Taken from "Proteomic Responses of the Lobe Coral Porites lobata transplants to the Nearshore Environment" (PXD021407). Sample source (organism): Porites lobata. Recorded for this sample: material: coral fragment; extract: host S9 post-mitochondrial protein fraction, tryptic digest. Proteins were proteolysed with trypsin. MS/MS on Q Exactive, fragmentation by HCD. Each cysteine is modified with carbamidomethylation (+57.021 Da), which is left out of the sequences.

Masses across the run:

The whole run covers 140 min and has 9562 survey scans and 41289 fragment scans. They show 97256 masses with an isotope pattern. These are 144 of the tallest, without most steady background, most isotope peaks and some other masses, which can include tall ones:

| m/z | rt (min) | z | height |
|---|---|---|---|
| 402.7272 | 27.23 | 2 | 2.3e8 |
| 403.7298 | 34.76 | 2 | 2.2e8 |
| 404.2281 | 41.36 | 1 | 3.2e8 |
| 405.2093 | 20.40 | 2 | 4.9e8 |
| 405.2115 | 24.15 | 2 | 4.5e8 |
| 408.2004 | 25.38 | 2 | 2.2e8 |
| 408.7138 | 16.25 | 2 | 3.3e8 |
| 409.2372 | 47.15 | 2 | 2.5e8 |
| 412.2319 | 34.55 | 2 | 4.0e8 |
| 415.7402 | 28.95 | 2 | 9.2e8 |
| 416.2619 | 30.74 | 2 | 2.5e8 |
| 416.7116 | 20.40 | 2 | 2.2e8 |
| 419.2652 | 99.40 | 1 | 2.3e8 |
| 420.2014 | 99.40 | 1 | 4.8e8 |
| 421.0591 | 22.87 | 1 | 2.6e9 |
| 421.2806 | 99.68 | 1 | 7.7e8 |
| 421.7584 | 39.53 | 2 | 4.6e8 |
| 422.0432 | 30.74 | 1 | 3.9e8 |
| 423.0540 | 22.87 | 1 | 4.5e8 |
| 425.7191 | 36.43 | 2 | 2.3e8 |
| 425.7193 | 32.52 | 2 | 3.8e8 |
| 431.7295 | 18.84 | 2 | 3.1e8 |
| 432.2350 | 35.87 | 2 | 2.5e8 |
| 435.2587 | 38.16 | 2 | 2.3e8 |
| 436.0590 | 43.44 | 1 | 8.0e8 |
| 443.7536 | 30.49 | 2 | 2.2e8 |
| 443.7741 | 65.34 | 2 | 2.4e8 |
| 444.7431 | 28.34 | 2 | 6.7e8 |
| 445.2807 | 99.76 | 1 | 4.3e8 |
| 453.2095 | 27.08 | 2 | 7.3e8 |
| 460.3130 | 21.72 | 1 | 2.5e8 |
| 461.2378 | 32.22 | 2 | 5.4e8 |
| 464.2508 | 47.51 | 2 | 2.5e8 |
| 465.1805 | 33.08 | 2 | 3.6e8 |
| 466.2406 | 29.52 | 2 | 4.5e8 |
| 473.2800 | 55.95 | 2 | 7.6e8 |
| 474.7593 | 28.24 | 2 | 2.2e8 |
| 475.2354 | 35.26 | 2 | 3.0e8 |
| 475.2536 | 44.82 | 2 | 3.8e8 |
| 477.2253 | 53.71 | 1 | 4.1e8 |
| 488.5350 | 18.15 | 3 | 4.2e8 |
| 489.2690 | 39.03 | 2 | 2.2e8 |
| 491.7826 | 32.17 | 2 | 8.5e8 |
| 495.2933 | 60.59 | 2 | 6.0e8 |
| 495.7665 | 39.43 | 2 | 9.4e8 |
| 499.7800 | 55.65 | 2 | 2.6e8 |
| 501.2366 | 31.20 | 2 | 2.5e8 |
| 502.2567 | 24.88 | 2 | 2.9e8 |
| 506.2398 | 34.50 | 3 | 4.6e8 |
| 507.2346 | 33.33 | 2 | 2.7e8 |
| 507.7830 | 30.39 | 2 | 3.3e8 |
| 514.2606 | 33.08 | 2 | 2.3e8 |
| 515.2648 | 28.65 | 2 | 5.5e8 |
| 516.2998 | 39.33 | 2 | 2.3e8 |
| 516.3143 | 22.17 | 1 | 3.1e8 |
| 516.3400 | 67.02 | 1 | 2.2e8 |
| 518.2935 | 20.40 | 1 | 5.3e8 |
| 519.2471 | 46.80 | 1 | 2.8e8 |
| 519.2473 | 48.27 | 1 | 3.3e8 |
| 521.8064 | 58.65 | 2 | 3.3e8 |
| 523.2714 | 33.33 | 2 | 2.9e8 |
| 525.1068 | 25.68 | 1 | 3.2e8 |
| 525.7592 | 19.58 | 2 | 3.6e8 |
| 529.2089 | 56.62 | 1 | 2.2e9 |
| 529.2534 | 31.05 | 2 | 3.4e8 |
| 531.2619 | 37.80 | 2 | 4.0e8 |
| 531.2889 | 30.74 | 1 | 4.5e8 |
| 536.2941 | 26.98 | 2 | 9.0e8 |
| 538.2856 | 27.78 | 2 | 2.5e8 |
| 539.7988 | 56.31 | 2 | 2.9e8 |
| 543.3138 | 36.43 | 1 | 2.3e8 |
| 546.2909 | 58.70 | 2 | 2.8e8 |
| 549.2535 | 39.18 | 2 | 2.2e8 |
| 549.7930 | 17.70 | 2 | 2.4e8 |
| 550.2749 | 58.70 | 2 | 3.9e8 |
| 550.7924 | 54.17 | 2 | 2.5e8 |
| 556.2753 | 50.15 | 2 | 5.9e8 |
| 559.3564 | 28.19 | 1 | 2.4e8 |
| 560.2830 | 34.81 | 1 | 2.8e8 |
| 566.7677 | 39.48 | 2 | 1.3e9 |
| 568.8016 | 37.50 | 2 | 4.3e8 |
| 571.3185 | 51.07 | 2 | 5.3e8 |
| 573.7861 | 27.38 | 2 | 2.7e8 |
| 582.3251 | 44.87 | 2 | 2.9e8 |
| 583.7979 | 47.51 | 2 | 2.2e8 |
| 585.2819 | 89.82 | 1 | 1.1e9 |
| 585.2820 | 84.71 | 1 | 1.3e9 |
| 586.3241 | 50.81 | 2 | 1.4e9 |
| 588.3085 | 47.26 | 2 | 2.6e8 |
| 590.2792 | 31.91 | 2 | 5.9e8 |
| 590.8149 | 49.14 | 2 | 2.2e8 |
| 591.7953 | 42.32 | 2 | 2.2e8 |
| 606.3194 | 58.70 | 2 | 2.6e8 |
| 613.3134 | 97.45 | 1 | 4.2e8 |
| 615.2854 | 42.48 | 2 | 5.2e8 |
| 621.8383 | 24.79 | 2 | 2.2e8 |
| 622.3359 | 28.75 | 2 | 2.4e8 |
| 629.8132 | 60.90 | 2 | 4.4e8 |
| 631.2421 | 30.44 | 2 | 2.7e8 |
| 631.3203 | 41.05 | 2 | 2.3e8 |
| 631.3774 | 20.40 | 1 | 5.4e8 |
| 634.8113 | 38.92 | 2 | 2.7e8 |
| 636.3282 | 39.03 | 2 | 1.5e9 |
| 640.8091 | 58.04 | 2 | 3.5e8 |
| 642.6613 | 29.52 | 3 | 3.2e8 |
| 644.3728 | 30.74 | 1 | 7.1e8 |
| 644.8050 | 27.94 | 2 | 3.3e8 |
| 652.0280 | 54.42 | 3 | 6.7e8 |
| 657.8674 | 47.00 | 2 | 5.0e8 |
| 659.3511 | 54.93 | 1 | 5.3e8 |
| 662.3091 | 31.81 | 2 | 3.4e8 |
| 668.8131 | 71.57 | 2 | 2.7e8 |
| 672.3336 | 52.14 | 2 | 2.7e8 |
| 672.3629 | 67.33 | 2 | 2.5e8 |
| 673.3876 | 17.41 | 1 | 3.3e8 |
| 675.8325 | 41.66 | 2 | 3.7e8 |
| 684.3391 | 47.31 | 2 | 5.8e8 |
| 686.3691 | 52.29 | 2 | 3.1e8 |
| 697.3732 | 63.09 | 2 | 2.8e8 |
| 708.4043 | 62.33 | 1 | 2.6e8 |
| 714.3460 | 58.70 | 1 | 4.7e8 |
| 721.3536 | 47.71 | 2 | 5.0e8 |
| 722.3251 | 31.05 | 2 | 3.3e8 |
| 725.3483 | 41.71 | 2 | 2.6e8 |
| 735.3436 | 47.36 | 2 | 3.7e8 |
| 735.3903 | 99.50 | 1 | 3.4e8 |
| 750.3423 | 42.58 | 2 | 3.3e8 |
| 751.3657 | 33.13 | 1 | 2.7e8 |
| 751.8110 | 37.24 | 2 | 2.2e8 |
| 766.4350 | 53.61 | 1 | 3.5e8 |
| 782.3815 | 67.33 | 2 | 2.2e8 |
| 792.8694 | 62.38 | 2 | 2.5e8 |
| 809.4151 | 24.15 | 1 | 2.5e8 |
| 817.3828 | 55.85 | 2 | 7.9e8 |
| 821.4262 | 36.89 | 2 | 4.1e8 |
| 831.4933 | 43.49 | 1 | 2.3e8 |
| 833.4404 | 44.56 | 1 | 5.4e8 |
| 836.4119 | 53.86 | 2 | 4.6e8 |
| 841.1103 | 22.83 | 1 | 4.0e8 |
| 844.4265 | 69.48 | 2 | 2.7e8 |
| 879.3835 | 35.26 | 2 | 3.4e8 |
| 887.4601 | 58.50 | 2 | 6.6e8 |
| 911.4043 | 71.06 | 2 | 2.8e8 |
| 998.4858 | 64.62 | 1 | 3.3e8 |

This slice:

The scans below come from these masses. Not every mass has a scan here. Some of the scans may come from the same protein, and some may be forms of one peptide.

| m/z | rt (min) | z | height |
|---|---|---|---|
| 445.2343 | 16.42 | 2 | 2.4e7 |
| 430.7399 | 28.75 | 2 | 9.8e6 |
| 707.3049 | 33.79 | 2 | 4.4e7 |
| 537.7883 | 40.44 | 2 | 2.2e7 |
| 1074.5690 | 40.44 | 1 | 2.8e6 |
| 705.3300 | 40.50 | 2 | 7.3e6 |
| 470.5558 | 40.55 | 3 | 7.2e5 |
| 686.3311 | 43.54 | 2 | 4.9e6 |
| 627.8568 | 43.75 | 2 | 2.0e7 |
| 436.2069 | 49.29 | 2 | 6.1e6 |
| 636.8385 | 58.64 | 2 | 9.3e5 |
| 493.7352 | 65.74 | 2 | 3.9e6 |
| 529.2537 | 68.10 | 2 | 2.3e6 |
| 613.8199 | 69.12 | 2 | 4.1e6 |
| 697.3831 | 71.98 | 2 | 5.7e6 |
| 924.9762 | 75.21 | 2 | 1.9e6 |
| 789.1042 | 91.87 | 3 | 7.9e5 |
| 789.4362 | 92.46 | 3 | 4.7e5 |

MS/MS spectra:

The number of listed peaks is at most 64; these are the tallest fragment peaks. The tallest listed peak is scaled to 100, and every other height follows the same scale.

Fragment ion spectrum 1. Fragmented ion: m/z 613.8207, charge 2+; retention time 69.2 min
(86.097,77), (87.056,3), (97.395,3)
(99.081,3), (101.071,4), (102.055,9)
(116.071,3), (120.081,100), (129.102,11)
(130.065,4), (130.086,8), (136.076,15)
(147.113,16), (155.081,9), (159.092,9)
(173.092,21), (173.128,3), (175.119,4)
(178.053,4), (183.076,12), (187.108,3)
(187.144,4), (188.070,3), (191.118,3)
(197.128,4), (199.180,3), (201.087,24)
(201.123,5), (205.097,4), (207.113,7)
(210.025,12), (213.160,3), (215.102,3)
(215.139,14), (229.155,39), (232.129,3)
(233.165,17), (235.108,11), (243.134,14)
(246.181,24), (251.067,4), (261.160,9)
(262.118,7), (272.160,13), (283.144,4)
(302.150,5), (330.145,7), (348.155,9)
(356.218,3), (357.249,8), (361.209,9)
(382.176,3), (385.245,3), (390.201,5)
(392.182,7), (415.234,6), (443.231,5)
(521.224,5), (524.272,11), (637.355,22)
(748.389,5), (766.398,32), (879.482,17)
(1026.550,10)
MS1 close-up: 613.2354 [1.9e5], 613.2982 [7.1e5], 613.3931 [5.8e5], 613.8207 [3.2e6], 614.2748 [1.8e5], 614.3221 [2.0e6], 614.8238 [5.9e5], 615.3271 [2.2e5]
Labelled peaks:
y1 +K	147.113
y2 +V	246.181
y3 +D	361.209
y4 +Y	524.272
y5 +L	637.355
y6 +E	766.398
y7 +L	879.482
y8 +F	1026.550
b2 +EA	201.087
b3 +F	348.155
y1-H2O	129.102
y1-NH3	130.086
y2-NH3	229.155
y6-H2O	748.389
b2-H2O	183.076
b3-H2O	330.145
b4-H2O	443.231
a1	102.055
a2	173.092
DV-CO internal	187.108
DV internal	215.102
LE-CO internal	215.139
FL-CO internal	233.165
LE internal	243.134
FL internal	261.160
LEL internal	356.218
FLE internal	390.201
LYD internal	392.182
ELYD internal	521.224
L/I immonium	86.097
F immonium	120.081
Y immonium	136.076
Interpretation: EAFLELYDVK
Conf.: high, 99%
Protein: Sulfatase N-terminal domain-containing protein (PLOB_00033185, A0ABN8NZ64)

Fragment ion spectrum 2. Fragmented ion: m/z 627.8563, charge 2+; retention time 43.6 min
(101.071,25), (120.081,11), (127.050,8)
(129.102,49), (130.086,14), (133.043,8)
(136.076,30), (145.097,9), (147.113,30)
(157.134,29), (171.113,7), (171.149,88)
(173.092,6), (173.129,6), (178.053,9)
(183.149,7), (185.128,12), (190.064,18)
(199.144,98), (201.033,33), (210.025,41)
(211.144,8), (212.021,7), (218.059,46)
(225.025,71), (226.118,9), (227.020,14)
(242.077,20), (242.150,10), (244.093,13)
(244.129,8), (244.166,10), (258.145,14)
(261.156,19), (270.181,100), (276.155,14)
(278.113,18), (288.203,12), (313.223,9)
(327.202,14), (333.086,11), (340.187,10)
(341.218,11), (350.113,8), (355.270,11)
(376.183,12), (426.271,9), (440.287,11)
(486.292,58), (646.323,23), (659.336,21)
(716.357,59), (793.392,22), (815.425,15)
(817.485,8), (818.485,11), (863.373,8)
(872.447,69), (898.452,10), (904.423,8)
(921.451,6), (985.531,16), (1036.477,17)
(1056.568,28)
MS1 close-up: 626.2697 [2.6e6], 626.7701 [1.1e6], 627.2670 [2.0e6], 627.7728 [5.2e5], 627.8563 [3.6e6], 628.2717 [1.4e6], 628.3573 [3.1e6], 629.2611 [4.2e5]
Labelled peaks:
y1 +K	147.113
y2 +N	261.156
y3 +D	376.183
y6 +PSV	659.336
y7 +G	716.357
y8 +V	815.425
y9 +G	872.447
y10 +I	985.531
y11 +A	1056.568
b2 +VV	199.144
b3 +A	270.181
b5 +IG	440.287
y1-H2O	129.102
y1-NH3	130.086
y2-NH3	244.129
a2	171.149
AI-CO internal	157.134
VA internal	171.113
AI internal	185.128
AIG internal	242.150
IGVG internal	327.202
VAIG internal	341.218
Interpretation: VVAIGVGPSVDNK
Conf.: high, 99%
Protein: VWFA domain-containing protein (PLOB_00006246, A0ABN8QGV6)

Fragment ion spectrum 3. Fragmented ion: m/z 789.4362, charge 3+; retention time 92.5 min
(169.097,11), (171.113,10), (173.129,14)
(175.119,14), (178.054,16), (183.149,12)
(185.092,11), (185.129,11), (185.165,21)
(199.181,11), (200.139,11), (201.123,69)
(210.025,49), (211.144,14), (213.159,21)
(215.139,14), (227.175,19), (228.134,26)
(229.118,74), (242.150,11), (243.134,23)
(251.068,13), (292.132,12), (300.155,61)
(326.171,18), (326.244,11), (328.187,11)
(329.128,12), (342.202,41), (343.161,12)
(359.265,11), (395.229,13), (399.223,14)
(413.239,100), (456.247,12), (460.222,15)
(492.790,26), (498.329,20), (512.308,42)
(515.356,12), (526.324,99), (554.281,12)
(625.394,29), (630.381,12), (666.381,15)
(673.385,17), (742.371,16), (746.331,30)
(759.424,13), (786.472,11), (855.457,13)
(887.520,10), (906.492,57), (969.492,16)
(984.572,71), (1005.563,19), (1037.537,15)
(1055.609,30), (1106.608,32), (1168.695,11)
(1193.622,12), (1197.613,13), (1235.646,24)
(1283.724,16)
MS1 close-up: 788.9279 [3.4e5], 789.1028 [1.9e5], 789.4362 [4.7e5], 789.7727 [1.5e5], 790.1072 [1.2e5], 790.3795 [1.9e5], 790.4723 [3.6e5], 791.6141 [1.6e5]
Labelled peaks:
y7	673.385
y8 +I	786.472
y9 +T	887.520
y10 +P	984.572
y10^2+	492.790
y11 +A	1055.609
y12 +I	1168.695
y13 +D	1283.724
b7	742.371
b8 +L	855.457
b9 +N	969.492
b11 +ID	1197.613
Interpretation: QTSQSPILNIDIAPTIVELAGGK via the M+1 peak
Conf.: fairly high, 90%
Protein: Sulfatase N-terminal domain-containing protein (PLOB_00033185, A0ABN8NZ64)

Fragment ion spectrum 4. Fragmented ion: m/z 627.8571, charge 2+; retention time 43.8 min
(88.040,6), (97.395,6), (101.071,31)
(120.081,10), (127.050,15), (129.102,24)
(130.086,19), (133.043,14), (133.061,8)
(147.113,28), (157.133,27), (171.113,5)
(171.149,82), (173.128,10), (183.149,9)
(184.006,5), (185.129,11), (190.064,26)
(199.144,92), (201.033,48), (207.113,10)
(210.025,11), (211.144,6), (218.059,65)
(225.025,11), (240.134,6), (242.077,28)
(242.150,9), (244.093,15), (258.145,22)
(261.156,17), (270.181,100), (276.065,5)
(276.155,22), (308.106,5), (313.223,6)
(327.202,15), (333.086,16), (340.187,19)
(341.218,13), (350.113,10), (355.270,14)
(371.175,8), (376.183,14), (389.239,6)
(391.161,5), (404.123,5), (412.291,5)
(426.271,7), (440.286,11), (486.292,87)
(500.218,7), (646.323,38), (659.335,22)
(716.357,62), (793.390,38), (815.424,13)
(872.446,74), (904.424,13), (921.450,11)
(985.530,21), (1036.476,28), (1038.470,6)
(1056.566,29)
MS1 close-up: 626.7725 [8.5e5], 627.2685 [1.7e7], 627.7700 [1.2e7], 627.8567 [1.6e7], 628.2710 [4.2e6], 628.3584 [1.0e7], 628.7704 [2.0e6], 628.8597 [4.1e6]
The same precursor as scan 2 and at about the same time. Shared peaks include scan 2's y2, y3, y6, y7, y8, y9, y10 and y11.
Labelled peaks:
y1 +K	147.113
y2 +N	261.156
y3 +D	376.183
y6 +PSV	659.335
y7 +G	716.357
y8 +V	815.424
y9 +G	872.446
y10 +I	985.530
y11 +A	1056.566
b2 +VV	199.144
b3 +A	270.181
b5 +IG	440.286
y1-H2O	129.102
y1-NH3	130.086
a2	171.149
a5	412.291
AI-CO internal	157.133
VA internal	171.113
AI internal	185.129
AIG internal	242.150
IGVG internal	327.202
VAIG internal	341.218
D immonium	88.040
Interpretation: VVAIGVGPSVDNK
Conf.: high, 99%
Protein: VWFA domain-containing protein (PLOB_00006246, A0ABN8QGV6)

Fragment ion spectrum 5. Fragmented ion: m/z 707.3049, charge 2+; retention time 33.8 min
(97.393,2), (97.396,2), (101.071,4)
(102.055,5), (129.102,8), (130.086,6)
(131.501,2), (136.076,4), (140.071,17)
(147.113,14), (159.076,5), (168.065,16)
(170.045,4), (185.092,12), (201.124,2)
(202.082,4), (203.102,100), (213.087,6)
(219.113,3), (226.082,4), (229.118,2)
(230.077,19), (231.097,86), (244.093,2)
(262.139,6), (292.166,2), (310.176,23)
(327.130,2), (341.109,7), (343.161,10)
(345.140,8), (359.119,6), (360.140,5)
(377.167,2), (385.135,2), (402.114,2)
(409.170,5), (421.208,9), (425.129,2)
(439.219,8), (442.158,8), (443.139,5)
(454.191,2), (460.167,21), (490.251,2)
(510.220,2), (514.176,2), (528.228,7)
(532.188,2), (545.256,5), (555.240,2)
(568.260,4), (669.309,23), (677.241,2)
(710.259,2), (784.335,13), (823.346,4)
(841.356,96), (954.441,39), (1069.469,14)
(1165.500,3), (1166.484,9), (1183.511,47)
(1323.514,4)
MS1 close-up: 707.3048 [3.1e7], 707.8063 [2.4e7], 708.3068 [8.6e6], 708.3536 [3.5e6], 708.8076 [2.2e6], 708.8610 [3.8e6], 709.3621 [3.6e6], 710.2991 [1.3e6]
Labelled peaks:
y1 +K	147.113
y2 +Y	310.176
y3 +E	439.219
y4 +E	568.260
y5 +T	669.309
y6 +D	784.335
y7 +G	841.356
y8 +L	954.441
y9 +D	1069.469
y10 +N	1183.511
b2 +TE	231.097
b3 +N	345.140
b4 +D	460.167
y1-H2O	129.102
y1-NH3	130.086
y2-H2O	292.166
y3-H2O	421.208
y7-H2O	823.346
y10-H2O	1165.500
y10-NH3	1166.484
b2-H2O	213.087
b3-H2O	327.130
b4-H2O	442.158
b4-NH3	443.139
b5-H2O	555.240
a2	203.102
DL-CO internal	201.124
ND-CO internal	202.082
EN-H2O internal	226.082
DL internal	229.118
ND internal	230.077
EN internal	244.093
END-H2O internal	341.109
NDL internal	343.161
END internal	359.119
TEE internal	360.140
E immonium	102.055
Y immonium	136.076
Interpretation: TENDLGDTEEYK
Conf.: high, 99%
Protein: Tubulin-specific chaperone A (PLOB_00018712, A0ABN8NHF9)

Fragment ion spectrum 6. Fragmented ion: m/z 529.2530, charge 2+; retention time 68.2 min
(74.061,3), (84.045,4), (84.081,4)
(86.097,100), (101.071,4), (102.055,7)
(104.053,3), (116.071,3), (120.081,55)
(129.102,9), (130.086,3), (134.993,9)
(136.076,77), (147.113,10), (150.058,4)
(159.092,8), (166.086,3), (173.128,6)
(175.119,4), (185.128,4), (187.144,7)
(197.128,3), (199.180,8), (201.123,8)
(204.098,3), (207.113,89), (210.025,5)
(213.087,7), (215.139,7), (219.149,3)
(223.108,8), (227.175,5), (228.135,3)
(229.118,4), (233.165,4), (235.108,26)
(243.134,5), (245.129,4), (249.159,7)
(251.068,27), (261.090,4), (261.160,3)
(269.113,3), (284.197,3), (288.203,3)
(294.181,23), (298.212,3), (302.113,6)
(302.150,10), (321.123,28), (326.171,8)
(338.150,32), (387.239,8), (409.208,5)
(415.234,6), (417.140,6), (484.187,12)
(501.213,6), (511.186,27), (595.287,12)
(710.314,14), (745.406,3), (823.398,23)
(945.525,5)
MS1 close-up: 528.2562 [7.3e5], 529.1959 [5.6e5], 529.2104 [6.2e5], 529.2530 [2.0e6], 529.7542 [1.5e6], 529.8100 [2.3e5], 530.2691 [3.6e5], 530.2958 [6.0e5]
Labelled peaks:
y1 +K	147.113
y2 +F	294.181
y3 +D	409.208
y4 +W	595.287
y5 +D	710.314
y6 +L	823.398
b2 +AY	235.108
y1-H2O	129.102
y1-NH3	130.086
a2	207.113
LD-CO internal	201.123
LD internal	229.118
DW internal	302.113
DWD internal	417.140
K-NH3 immonium	84.081
L/I immonium	86.097
F immonium	120.081
Y immonium	136.076
W immonium	159.092
Interpretation: AYLDWDFK
Conf.: high, 99%
Protein: VWFA domain-containing protein (PLOB_00006246, A0ABN8QGV6)

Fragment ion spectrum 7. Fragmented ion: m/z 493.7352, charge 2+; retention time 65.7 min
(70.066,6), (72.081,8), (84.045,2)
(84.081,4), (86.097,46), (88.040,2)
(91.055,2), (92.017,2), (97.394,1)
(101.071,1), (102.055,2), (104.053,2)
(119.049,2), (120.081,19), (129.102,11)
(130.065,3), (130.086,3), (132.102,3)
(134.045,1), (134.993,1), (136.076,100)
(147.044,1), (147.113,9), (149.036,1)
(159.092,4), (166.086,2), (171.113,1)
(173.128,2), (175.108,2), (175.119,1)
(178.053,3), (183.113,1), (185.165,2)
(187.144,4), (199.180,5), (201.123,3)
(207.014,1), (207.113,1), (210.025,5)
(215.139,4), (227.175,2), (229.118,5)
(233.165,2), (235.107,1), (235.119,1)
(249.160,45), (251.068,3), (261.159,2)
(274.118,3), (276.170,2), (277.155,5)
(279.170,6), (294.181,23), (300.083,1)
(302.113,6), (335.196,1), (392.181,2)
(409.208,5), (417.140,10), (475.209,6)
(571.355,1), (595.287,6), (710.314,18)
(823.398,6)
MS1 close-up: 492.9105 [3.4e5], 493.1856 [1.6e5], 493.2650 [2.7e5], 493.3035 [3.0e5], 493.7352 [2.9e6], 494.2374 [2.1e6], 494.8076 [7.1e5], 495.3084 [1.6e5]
Against scan 6, the neutral mass is about 71.04 Da lighter. Recurring here: that scan's y1, y2, y3, y4, y5 and y6.
Labelled peaks:
y1 +K	147.113
y2 +F	294.181
y3 +D	409.208
y4 +W	595.287
y5 +D	710.314
y6 +L	823.398
b2 +YL	277.155
b3 +D	392.181
y1-H2O	129.102
y1-NH3	130.086
y2-H2O	276.170
a2	249.160
LD-CO internal	201.123
LD internal	229.118
DW-CO internal	274.118
DW internal	302.113
DWD internal	417.140
K-NH3 immonium	84.081
L/I immonium	86.097
D immonium	88.040
F immonium	120.081
Y immonium	136.076
W immonium	159.092
Interpretation: YLDWDFK
Conf.: high, 99%
Protein: VWFA domain-containing protein (PLOB_00006246, A0ABN8QGV6)

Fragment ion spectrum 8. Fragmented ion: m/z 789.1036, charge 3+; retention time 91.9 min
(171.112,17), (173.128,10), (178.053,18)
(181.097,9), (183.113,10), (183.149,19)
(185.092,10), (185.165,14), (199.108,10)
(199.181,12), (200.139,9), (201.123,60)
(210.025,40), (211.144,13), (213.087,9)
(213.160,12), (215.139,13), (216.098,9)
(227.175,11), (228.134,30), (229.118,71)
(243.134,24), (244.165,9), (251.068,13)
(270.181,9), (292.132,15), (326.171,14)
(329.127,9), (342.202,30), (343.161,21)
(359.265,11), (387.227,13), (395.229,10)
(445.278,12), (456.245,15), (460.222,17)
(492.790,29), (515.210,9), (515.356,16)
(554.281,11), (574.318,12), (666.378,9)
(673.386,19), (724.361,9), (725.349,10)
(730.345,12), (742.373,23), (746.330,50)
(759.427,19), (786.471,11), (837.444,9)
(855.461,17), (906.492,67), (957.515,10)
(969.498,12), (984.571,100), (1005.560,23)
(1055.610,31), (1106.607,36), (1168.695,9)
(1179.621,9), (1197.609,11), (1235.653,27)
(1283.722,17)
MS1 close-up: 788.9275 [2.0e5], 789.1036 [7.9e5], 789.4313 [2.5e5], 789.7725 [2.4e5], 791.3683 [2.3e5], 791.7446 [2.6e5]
Labelled peaks:
y5	445.278
y6 +E	574.318
y7 +V	673.386
y8 +I	786.471
y10 +PT	984.571
y10^2+	492.790
y11 +A	1055.610
y12 +I	1168.695
y13 +D	1283.722
b7	742.373
b8 +L	855.461
b9 +N	969.498
b11 +ID	1197.609
b2-NH3	213.087
b5-NH3	515.210
b7-H2O	724.361
b7-NH3	725.349
b8-H2O	837.444
IDI internal	342.202
NID internal	343.161
LNID internal	456.245
PILNID internal	666.378
Interpretation: QTSQSPILNIDIAPTIVELAGGK
Conf.: high, 99%
Protein: Sulfatase N-terminal domain-containing protein (PLOB_00033185, A0ABN8NZ64)

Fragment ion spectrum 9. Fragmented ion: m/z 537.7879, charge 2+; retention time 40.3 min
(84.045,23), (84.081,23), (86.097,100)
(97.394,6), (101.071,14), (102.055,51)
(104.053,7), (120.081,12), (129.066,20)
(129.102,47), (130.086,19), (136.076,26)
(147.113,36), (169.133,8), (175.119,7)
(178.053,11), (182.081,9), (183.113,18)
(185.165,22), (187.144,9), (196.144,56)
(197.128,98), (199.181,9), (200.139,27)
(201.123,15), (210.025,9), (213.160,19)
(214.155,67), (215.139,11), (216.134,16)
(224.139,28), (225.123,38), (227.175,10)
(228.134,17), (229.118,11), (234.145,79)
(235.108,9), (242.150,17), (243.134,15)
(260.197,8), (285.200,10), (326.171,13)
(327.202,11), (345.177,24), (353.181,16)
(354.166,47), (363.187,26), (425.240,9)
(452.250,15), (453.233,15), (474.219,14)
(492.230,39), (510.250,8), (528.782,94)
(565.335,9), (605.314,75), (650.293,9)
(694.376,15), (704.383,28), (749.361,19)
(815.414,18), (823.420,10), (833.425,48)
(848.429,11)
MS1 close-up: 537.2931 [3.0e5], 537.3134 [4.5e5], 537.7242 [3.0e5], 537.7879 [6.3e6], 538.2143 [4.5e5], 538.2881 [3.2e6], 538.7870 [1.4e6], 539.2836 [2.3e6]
Labelled peaks:
y1 +K	147.113
y2 +S	234.145
y3 +E	363.187
y4 +E	492.230
y5 +L	605.314
y6 +V	704.383
y7 +E	833.425
b2 +QI	242.150
y1-H2O	129.102
y1-NH3	130.086
y2-H2O	216.134
y3-H2O	345.177
y4-H2O	474.219
y7-H2O	815.414
b2-H2O	224.139
b2-NH3	225.123
b3-H2O	353.181
b3-NH3	354.166
b4-H2O	452.250
b4-NH3	453.233
b5-H2O	565.335
b6-H2O	694.376
b7-H2O	823.420
a1	101.071
a2	214.155
prec-H2O^2+	528.782
VL-CO internal	185.165
EV-CO internal	201.123
VL internal	213.160
IE-CO internal	215.139
EV internal	229.118
IE internal	243.134
E-H2O immonium	84.045
K-NH3 immonium	84.081
L/I immonium	86.097
E immonium	102.055
Interpretation: QIEVLEESK
Conf.: high, 99%
Protein: Tubulin-specific chaperone A (PLOB_00018712, A0ABN8NHF9)

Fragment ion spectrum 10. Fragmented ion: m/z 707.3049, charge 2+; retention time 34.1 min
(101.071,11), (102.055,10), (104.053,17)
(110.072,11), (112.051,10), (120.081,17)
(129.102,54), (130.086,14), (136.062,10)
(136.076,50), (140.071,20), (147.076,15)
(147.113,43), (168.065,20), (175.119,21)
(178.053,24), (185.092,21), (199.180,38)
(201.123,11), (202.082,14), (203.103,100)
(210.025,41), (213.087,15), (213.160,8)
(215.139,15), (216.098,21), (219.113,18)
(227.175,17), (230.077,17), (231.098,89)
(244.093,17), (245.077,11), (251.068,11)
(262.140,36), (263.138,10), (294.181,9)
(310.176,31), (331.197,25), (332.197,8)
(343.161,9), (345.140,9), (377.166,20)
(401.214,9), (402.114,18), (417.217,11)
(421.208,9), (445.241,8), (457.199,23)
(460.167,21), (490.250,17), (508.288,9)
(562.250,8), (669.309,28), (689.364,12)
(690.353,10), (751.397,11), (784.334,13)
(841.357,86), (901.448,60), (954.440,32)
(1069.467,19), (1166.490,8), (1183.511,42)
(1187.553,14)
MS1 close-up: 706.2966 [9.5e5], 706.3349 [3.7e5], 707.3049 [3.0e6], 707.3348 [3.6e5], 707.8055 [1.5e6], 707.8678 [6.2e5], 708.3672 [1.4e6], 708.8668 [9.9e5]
Same precursor as scan 5 and at about the same time. The peaks in common include scan 5's y1, y2, y5, y6, y7, y8, y9 and y10.
Labelled peaks:
y1 +K	147.113
y2 +Y	310.176
y5 +TEE	669.309
y6 +D	784.334
y7 +G	841.357
y8 +L	954.440
y9 +D	1069.467
y10 +N	1183.511
b2 +TE	231.098
b3 +N	345.140
b4 +D	460.167
y1-H2O	129.102
y1-NH3	130.086
y3-H2O	421.208
y10-NH3	1166.490
b2-H2O	213.087
a2	203.103
ND-CO internal	202.082
EN-CO internal	216.098
ND internal	230.077
EN internal	244.093
NDL internal	343.161
E immonium	102.055
Y immonium	136.076
Interpretation: TENDLGDTEEYK
Conf.: high, 99%
Protein: Tubulin-specific chaperone A (PLOB_00018712, A0ABN8NHF9)

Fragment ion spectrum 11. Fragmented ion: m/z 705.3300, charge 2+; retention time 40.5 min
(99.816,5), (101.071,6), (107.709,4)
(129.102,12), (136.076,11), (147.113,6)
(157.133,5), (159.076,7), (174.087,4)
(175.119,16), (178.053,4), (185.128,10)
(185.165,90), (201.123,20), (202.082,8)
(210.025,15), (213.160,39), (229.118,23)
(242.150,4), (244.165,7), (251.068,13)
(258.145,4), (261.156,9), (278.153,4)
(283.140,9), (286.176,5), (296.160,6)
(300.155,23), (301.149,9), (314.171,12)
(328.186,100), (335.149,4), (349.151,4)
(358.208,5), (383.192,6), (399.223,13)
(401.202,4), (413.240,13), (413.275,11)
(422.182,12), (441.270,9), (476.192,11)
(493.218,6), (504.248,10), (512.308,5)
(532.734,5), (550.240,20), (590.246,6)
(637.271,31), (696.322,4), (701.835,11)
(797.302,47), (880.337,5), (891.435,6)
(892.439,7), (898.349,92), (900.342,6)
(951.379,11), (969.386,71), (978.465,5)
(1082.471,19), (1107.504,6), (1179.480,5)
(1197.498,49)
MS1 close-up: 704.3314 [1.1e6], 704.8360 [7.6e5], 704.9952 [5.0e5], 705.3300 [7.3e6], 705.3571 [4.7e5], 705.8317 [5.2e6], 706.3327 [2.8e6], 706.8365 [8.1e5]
Labelled peaks:
y1 +R	175.119
y2 +C	335.149
y3 +S	422.182
y4 +A	493.218
y5 +G	550.240
y6 +S	637.271
y7 +C	797.302
y8 +T	898.349
y9 +A	969.386
y10 +L	1082.471
y11 +D	1197.498
b2 +LV	213.160
b3 +D	328.186
b4 +L	441.270
b5 +A	512.308
y4-NH3	476.192
y8-H2O	880.337
y9-H2O	951.379
y10-H2O^2+	532.734
y11-H2O	1179.480
y11-H2O^2+	590.246
a2	185.165
a4	413.275
prec-H2O^2+	696.322
LA-CO internal	157.133
AS internal	159.076
LA internal	185.128
DL-CO internal	201.123
DL internal	229.118
LAT internal	286.176
DLA internal	300.155
VDLA internal	399.223
DLAT internal	401.202
Interpretation: LVDLATCSGASCR
Conf.: high, 99%
Protein: Sulfatase N-terminal domain-containing protein (PLOB_00033185, A0ABN8NZ64)

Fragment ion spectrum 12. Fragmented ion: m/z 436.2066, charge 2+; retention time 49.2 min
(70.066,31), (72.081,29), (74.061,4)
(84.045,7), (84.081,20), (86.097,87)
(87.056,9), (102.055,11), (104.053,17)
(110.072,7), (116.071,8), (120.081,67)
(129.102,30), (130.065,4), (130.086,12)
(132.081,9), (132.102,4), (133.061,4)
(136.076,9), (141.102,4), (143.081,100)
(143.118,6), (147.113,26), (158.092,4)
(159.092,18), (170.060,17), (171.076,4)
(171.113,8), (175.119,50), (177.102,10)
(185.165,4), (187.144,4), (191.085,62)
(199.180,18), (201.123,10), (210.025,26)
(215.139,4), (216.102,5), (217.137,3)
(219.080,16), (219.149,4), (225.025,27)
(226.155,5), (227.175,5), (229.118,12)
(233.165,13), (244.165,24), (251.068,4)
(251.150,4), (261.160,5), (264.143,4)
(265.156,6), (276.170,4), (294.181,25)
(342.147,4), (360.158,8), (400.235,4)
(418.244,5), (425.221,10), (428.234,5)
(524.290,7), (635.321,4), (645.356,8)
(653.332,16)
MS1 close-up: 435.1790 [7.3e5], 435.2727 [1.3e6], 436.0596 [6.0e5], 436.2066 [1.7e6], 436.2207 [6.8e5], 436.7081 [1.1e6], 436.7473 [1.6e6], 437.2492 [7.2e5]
Labelled peaks:
y1 +K	147.113
y2 +F	294.181
y3 +M	425.221
y4 +V	524.290
y5 +E	653.332
b2 +SM	219.080
y1-H2O	129.102
y1-NH3	130.086
y2-H2O	276.170
y5-H2O	635.321
a2	191.085
MEV-H2O internal	342.147
MEV internal	360.158
V immonium	72.081
E-H2O immonium	84.045
K-NH3 immonium	84.081
E immonium	102.055
M immonium	104.053
F immonium	120.081
Interpretation: SMEVMFK
Conf.: fairly high, 90%
Protein: VWFA domain-containing protein (PLOB_00006246, A0ABN8QGV6)

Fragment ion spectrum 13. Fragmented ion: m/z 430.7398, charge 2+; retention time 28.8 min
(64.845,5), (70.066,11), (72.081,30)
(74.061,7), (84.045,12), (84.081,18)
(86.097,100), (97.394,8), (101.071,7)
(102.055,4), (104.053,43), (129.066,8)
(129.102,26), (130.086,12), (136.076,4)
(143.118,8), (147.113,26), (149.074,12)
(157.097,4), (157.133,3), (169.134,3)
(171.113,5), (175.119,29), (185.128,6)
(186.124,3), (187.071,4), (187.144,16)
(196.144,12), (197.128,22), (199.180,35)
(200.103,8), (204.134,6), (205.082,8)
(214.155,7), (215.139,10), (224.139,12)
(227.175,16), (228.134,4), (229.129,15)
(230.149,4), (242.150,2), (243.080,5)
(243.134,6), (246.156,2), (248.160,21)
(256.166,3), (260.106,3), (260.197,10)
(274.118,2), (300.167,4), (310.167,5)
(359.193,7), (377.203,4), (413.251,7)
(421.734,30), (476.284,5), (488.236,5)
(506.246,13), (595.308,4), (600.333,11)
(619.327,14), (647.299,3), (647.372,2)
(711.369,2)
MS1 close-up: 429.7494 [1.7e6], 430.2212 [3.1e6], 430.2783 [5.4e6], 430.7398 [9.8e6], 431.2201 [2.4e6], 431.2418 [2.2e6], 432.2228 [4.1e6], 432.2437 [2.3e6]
Labelled peaks:
y1 +K	147.113
y2 +T	248.160
y3 +E	377.203
y4 +E	506.246
y5 +L	619.327
y5^2+	310.167
b2 +QL	242.150
y1-H2O	129.102
y1-NH3	130.086
y2-H2O	230.149
y3-H2O	359.193
y4-H2O	488.236
b2-H2O	224.139
b5-H2O	595.308
a1	101.071
a2	214.155
prec-H2O^2+	421.734
T immonium	74.061
E-H2O immonium	84.045
K-NH3 immonium	84.081
L/I immonium	86.097
E immonium	102.055
Interpretation: QLLEETK
Conf.: low, 50%
Other contenders: QILEETK (low, 50%)
Protein: Tubulin-specific chaperone A (PLOB_00018712, A0ABN8NHF9)

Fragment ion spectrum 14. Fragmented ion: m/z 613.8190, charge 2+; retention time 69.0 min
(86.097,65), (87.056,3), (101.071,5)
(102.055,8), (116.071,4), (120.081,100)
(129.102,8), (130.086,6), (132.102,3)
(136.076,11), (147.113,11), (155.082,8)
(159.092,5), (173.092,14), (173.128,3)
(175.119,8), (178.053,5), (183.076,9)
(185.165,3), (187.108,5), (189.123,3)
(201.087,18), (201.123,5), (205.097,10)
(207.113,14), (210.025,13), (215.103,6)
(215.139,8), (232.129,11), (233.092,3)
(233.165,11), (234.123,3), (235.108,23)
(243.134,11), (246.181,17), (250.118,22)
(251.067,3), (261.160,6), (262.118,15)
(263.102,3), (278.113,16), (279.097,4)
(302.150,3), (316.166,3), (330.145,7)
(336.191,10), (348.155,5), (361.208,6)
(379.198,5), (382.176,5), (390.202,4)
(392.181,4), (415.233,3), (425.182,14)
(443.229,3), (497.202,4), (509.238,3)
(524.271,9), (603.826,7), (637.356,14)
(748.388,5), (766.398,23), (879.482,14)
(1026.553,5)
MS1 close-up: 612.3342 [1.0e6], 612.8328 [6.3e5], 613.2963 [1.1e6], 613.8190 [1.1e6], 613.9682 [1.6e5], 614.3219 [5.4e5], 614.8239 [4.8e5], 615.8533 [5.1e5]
Same precursor as scan 1 and at about the same time. Recurring here: that scan's y1, y2, y3, y4, y5, y6, y7 and y8.
Labelled peaks:
y1 +K	147.113
y2 +V	246.181
y3 +D	361.208
y4 +Y	524.271
y5 +L	637.356
y6 +E	766.398
y7 +L	879.482
y8 +F	1026.553
b2 +EA	201.087
b3 +F	348.155
y1-H2O	129.102
y1-NH3	130.086
y6-H2O	748.388
b2-H2O	183.076
b3-H2O	330.145
b4-H2O	443.229
a1	102.055
a2	173.092
DV-CO internal	187.108
DV internal	215.103
LE-CO internal	215.139
FL-CO internal	233.165
LE internal	243.134
FL internal	261.160
YD internal	279.097
FLE internal	390.202
LYD internal	392.181
L/I immonium	86.097
F immonium	120.081
Y immonium	136.076
Interpretation: EAFLELYDVK
Conf.: high, 99%
Protein: Sulfatase N-terminal domain-containing protein (PLOB_00033185, A0ABN8NZ64)

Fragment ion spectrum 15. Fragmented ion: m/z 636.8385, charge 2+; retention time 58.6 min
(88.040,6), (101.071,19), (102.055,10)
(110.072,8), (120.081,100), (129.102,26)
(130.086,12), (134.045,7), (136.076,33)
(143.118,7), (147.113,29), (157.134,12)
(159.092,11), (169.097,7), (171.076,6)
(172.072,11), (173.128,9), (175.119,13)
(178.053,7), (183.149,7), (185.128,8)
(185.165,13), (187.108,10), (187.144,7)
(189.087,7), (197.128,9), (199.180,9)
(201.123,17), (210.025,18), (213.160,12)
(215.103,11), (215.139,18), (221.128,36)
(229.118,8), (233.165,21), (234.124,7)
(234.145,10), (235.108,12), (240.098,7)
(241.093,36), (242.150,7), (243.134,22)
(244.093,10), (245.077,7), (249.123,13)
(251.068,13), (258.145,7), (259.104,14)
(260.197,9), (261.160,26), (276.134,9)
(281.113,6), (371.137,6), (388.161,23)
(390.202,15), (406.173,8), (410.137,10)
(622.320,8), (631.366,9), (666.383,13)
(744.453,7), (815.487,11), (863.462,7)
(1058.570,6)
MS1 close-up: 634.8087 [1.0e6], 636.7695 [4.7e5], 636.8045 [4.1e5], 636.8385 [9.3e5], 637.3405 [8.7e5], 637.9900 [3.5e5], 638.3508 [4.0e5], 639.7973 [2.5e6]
Labelled peaks:
y1 +K	147.113
y2 +I	260.197
y5 +LEE	631.366
y6 +L	744.453
y7 +A	815.487
y9 +NE	1058.570
b2 +VD	215.103
y1-H2O	129.102
y1-NH3	130.086
a2	187.108
D immonium	88.040
E immonium	102.055
Interpretation: VDNEALLEEIK
Conf.: fairly high, 90%
Protein: UDENN domain-containing protein (PLOB_00033917, A0ABN8P1Q7)

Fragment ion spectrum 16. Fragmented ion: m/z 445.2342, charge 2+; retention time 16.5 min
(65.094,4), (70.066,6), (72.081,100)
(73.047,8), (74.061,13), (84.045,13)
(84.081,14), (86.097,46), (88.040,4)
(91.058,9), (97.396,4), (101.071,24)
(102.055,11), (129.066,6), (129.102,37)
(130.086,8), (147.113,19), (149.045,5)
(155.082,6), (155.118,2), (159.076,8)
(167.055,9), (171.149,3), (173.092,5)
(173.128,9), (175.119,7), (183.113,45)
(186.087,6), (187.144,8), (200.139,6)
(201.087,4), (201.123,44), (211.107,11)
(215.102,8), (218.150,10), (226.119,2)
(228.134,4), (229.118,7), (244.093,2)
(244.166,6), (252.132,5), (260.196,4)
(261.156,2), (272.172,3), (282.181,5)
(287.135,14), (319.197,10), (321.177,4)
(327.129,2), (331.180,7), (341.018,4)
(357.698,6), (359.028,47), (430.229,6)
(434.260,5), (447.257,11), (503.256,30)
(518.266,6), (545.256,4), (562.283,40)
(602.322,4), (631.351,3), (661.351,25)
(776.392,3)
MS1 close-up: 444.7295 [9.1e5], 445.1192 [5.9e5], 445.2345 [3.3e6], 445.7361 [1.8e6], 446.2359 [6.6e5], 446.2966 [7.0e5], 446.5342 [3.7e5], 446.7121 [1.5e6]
Labelled peaks:
y1 +K	147.113
y2 +A	218.150
y3 +T	319.197
y4 +Q	447.257
y5 +D	562.283
y6 +V	661.351
y6^2+	331.180
b2 +EV	229.118
y1-H2O	129.102
y1-NH3	130.086
y2-H2O	200.139
y4-NH3	430.229
y5-NH3	545.256
b2-H2O	211.107
a1	102.055
a2	201.123
V immonium	72.081
T immonium	74.061
E-H2O immonium	84.045
K-NH3 immonium	84.081
D immonium	88.040
Q immonium	101.071
Interpretation: EVVDQTAK
Conf.: high, 98%
Protein: Tubulin-specific chaperone A (PLOB_00018712, A0ABN8NHF9)

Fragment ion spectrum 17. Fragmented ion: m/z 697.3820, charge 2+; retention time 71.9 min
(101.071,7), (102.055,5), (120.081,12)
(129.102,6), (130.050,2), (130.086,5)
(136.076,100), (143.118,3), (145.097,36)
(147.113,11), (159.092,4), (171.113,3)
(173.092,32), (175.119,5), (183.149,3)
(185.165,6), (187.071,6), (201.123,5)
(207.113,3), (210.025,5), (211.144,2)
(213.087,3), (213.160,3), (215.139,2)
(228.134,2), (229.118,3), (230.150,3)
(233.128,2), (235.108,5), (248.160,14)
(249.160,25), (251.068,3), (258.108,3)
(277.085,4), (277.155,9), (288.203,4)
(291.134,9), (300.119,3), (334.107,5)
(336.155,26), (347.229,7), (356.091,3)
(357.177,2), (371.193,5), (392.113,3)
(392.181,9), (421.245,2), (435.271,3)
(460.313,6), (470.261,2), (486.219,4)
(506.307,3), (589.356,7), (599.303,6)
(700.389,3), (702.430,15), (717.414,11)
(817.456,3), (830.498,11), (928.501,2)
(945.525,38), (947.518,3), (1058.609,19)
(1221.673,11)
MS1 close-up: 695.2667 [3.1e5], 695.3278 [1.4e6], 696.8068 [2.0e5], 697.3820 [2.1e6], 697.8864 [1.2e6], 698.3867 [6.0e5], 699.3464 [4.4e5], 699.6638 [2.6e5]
Labelled peaks:
y1 +K	147.113
y2 +T	248.160
y3 +V	347.229
y4 +L	460.313
y5 +E	589.356
y6 +Q	717.414
y7 +L	830.498
y8 +D	945.525
y9 +L	1058.609
y10 +Y	1221.673
b2 +TA	173.092
b3 +Y	336.155
y1-H2O	129.102
y1-NH3	130.086
y2-H2O	230.150
y6-NH3	700.389
y8-NH3	928.501
a2	145.097
LV-CO internal	185.165
VT internal	201.123
AY-CO internal	207.113
LV internal	213.160
LD internal	229.118
AY internal	235.108
YL-CO internal	249.160
QE internal	258.108
YL internal	277.155
DLQ internal	357.177
LQE internal	371.193
YLD internal	392.181
LDLQ internal	470.261
DLQE internal	486.219
Q immonium	101.071
E immonium	102.055
Y immonium	136.076
Interpretation: TAYLDLQELVTK
Conf.: high, 99%
Protein: Tubulin-specific chaperone A (PLOB_00018712, A0ABN8NHF9)

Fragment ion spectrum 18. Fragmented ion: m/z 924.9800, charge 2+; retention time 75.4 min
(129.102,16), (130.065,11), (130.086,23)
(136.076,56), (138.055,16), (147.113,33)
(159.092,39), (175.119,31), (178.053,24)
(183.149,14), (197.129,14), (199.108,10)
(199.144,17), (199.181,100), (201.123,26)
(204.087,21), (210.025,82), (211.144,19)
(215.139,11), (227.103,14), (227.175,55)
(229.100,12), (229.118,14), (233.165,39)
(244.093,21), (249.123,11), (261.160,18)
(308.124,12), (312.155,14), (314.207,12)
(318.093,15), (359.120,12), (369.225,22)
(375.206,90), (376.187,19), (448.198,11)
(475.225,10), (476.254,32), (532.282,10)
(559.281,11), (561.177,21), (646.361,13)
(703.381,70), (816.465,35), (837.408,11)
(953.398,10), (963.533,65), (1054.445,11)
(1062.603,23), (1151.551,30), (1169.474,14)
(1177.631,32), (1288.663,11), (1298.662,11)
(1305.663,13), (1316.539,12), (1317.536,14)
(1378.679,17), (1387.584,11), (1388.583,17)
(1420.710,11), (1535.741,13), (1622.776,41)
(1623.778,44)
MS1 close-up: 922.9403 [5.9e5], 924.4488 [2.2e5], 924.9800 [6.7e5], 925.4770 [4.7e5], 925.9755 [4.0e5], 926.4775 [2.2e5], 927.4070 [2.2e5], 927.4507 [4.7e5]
Labelled peaks:
y1 +K	147.113
y3 +PM	375.206
y4 +T	476.254
y6 +GL	646.361
y7 +G	703.381
y8 +L	816.465
y9 +F	963.533
y10 +V	1062.603
y11 +D	1177.631
y13 +DQ	1420.710
y14 +D	1535.741
y15 +S	1622.776
b2 +IL	227.175
b3 +S	314.207
y1-H2O	129.102
y1-NH3	130.086
y12-NH3	1288.663
a2	199.181
LT-H2O internal	197.129
TP internal	199.108
LS internal	201.123
LT internal	215.139
PM internal	229.100
FL-CO internal	233.165
DQ internal	244.093
FL internal	261.160
SDD internal	318.093
DDQ internal	359.120
y15 13C	1623.778
Interpretation: ILSDDQDVFLGGLTPMK
Conf.: fairly high, 90%
Protein: Sulfatase N-terminal domain-containing protein (PLOB_00033185, A0ABN8NZ64)

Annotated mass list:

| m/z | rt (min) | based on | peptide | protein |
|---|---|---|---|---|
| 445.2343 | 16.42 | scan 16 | EVVDQTAK | Tubulin-specific chaperone A (A0ABN8NHF9) |
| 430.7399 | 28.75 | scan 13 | QLLEETK (I or L uncertain) | Tubulin-specific chaperone A (A0ABN8NHF9) |
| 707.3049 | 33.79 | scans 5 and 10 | TENDLGDTEEYK | Tubulin-specific chaperone A (A0ABN8NHF9) |
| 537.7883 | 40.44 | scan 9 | QIEVLEESK | Tubulin-specific chaperone A (A0ABN8NHF9) |
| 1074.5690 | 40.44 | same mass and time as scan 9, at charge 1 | QIEVLEESK | Tubulin-specific chaperone A (A0ABN8NHF9) |
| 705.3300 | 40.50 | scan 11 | LVDLATCSGASCR | Sulfatase N-terminal domain-containing protein (A0ABN8NZ64) |
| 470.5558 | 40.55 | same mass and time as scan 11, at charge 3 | LVDLATCSGASCR | Sulfatase N-terminal domain-containing protein (A0ABN8NZ64) |
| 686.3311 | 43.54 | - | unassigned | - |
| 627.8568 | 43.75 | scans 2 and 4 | VVAIGVGPSVDNK | VWFA domain-containing protein (A0ABN8QGV6) |
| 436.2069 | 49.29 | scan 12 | SMEVMFK | VWFA domain-containing protein (A0ABN8QGV6) |
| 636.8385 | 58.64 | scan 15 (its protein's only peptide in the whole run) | VDNEALLEEIK | UDENN domain-containing protein (A0ABN8P1Q7) (rests on one peptide) |
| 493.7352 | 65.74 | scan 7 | YLDWDFK | VWFA domain-containing protein (A0ABN8QGV6) |
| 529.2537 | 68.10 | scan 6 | AYLDWDFK | VWFA domain-containing protein (A0ABN8QGV6) |
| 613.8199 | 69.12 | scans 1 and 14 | EAFLELYDVK | Sulfatase N-terminal domain-containing protein (A0ABN8NZ64) |
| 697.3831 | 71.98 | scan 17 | TAYLDLQELVTK | Tubulin-specific chaperone A (A0ABN8NHF9) |
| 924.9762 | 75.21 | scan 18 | ILSDDQDVFLGGLTPMK | Sulfatase N-terminal domain-containing protein (A0ABN8NZ64) |
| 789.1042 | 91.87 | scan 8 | QTSQSPILNIDIAPTIVELAGGK | Sulfatase N-terminal domain-containing protein (A0ABN8NZ64) |
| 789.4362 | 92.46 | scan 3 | QTSQSPILNIDIAPTIVELAGGK via the M+1 peak | Sulfatase N-terminal domain-containing protein (A0ABN8NZ64) |

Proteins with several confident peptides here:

- Scans 1, 3, 8, 11, 14 and 18: 4 peptides of Sulfatase N-terminal domain-containing protein (PLOB_00033185, A0ABN8NZ64). These scans cover residues 35-51, 347-369, 461-470 and 495-507 of its 518 residues.
- Scans 2, 4, 6, 7 and 12: 4 peptides of VWFA domain-containing protein (PLOB_00006246, A0ABN8QGV6). These scans cover residues 258-265, 298-304 and 346-358 of its 402 residues.
- Scans 5, 9, 10, 13, 16 and 17: 5 peptides of Tubulin-specific chaperone A (PLOB_00018712, A0ABN8NHF9). These scans cover residues 27-34, 51-59, 71-94 and 98-104 of its 107 residues.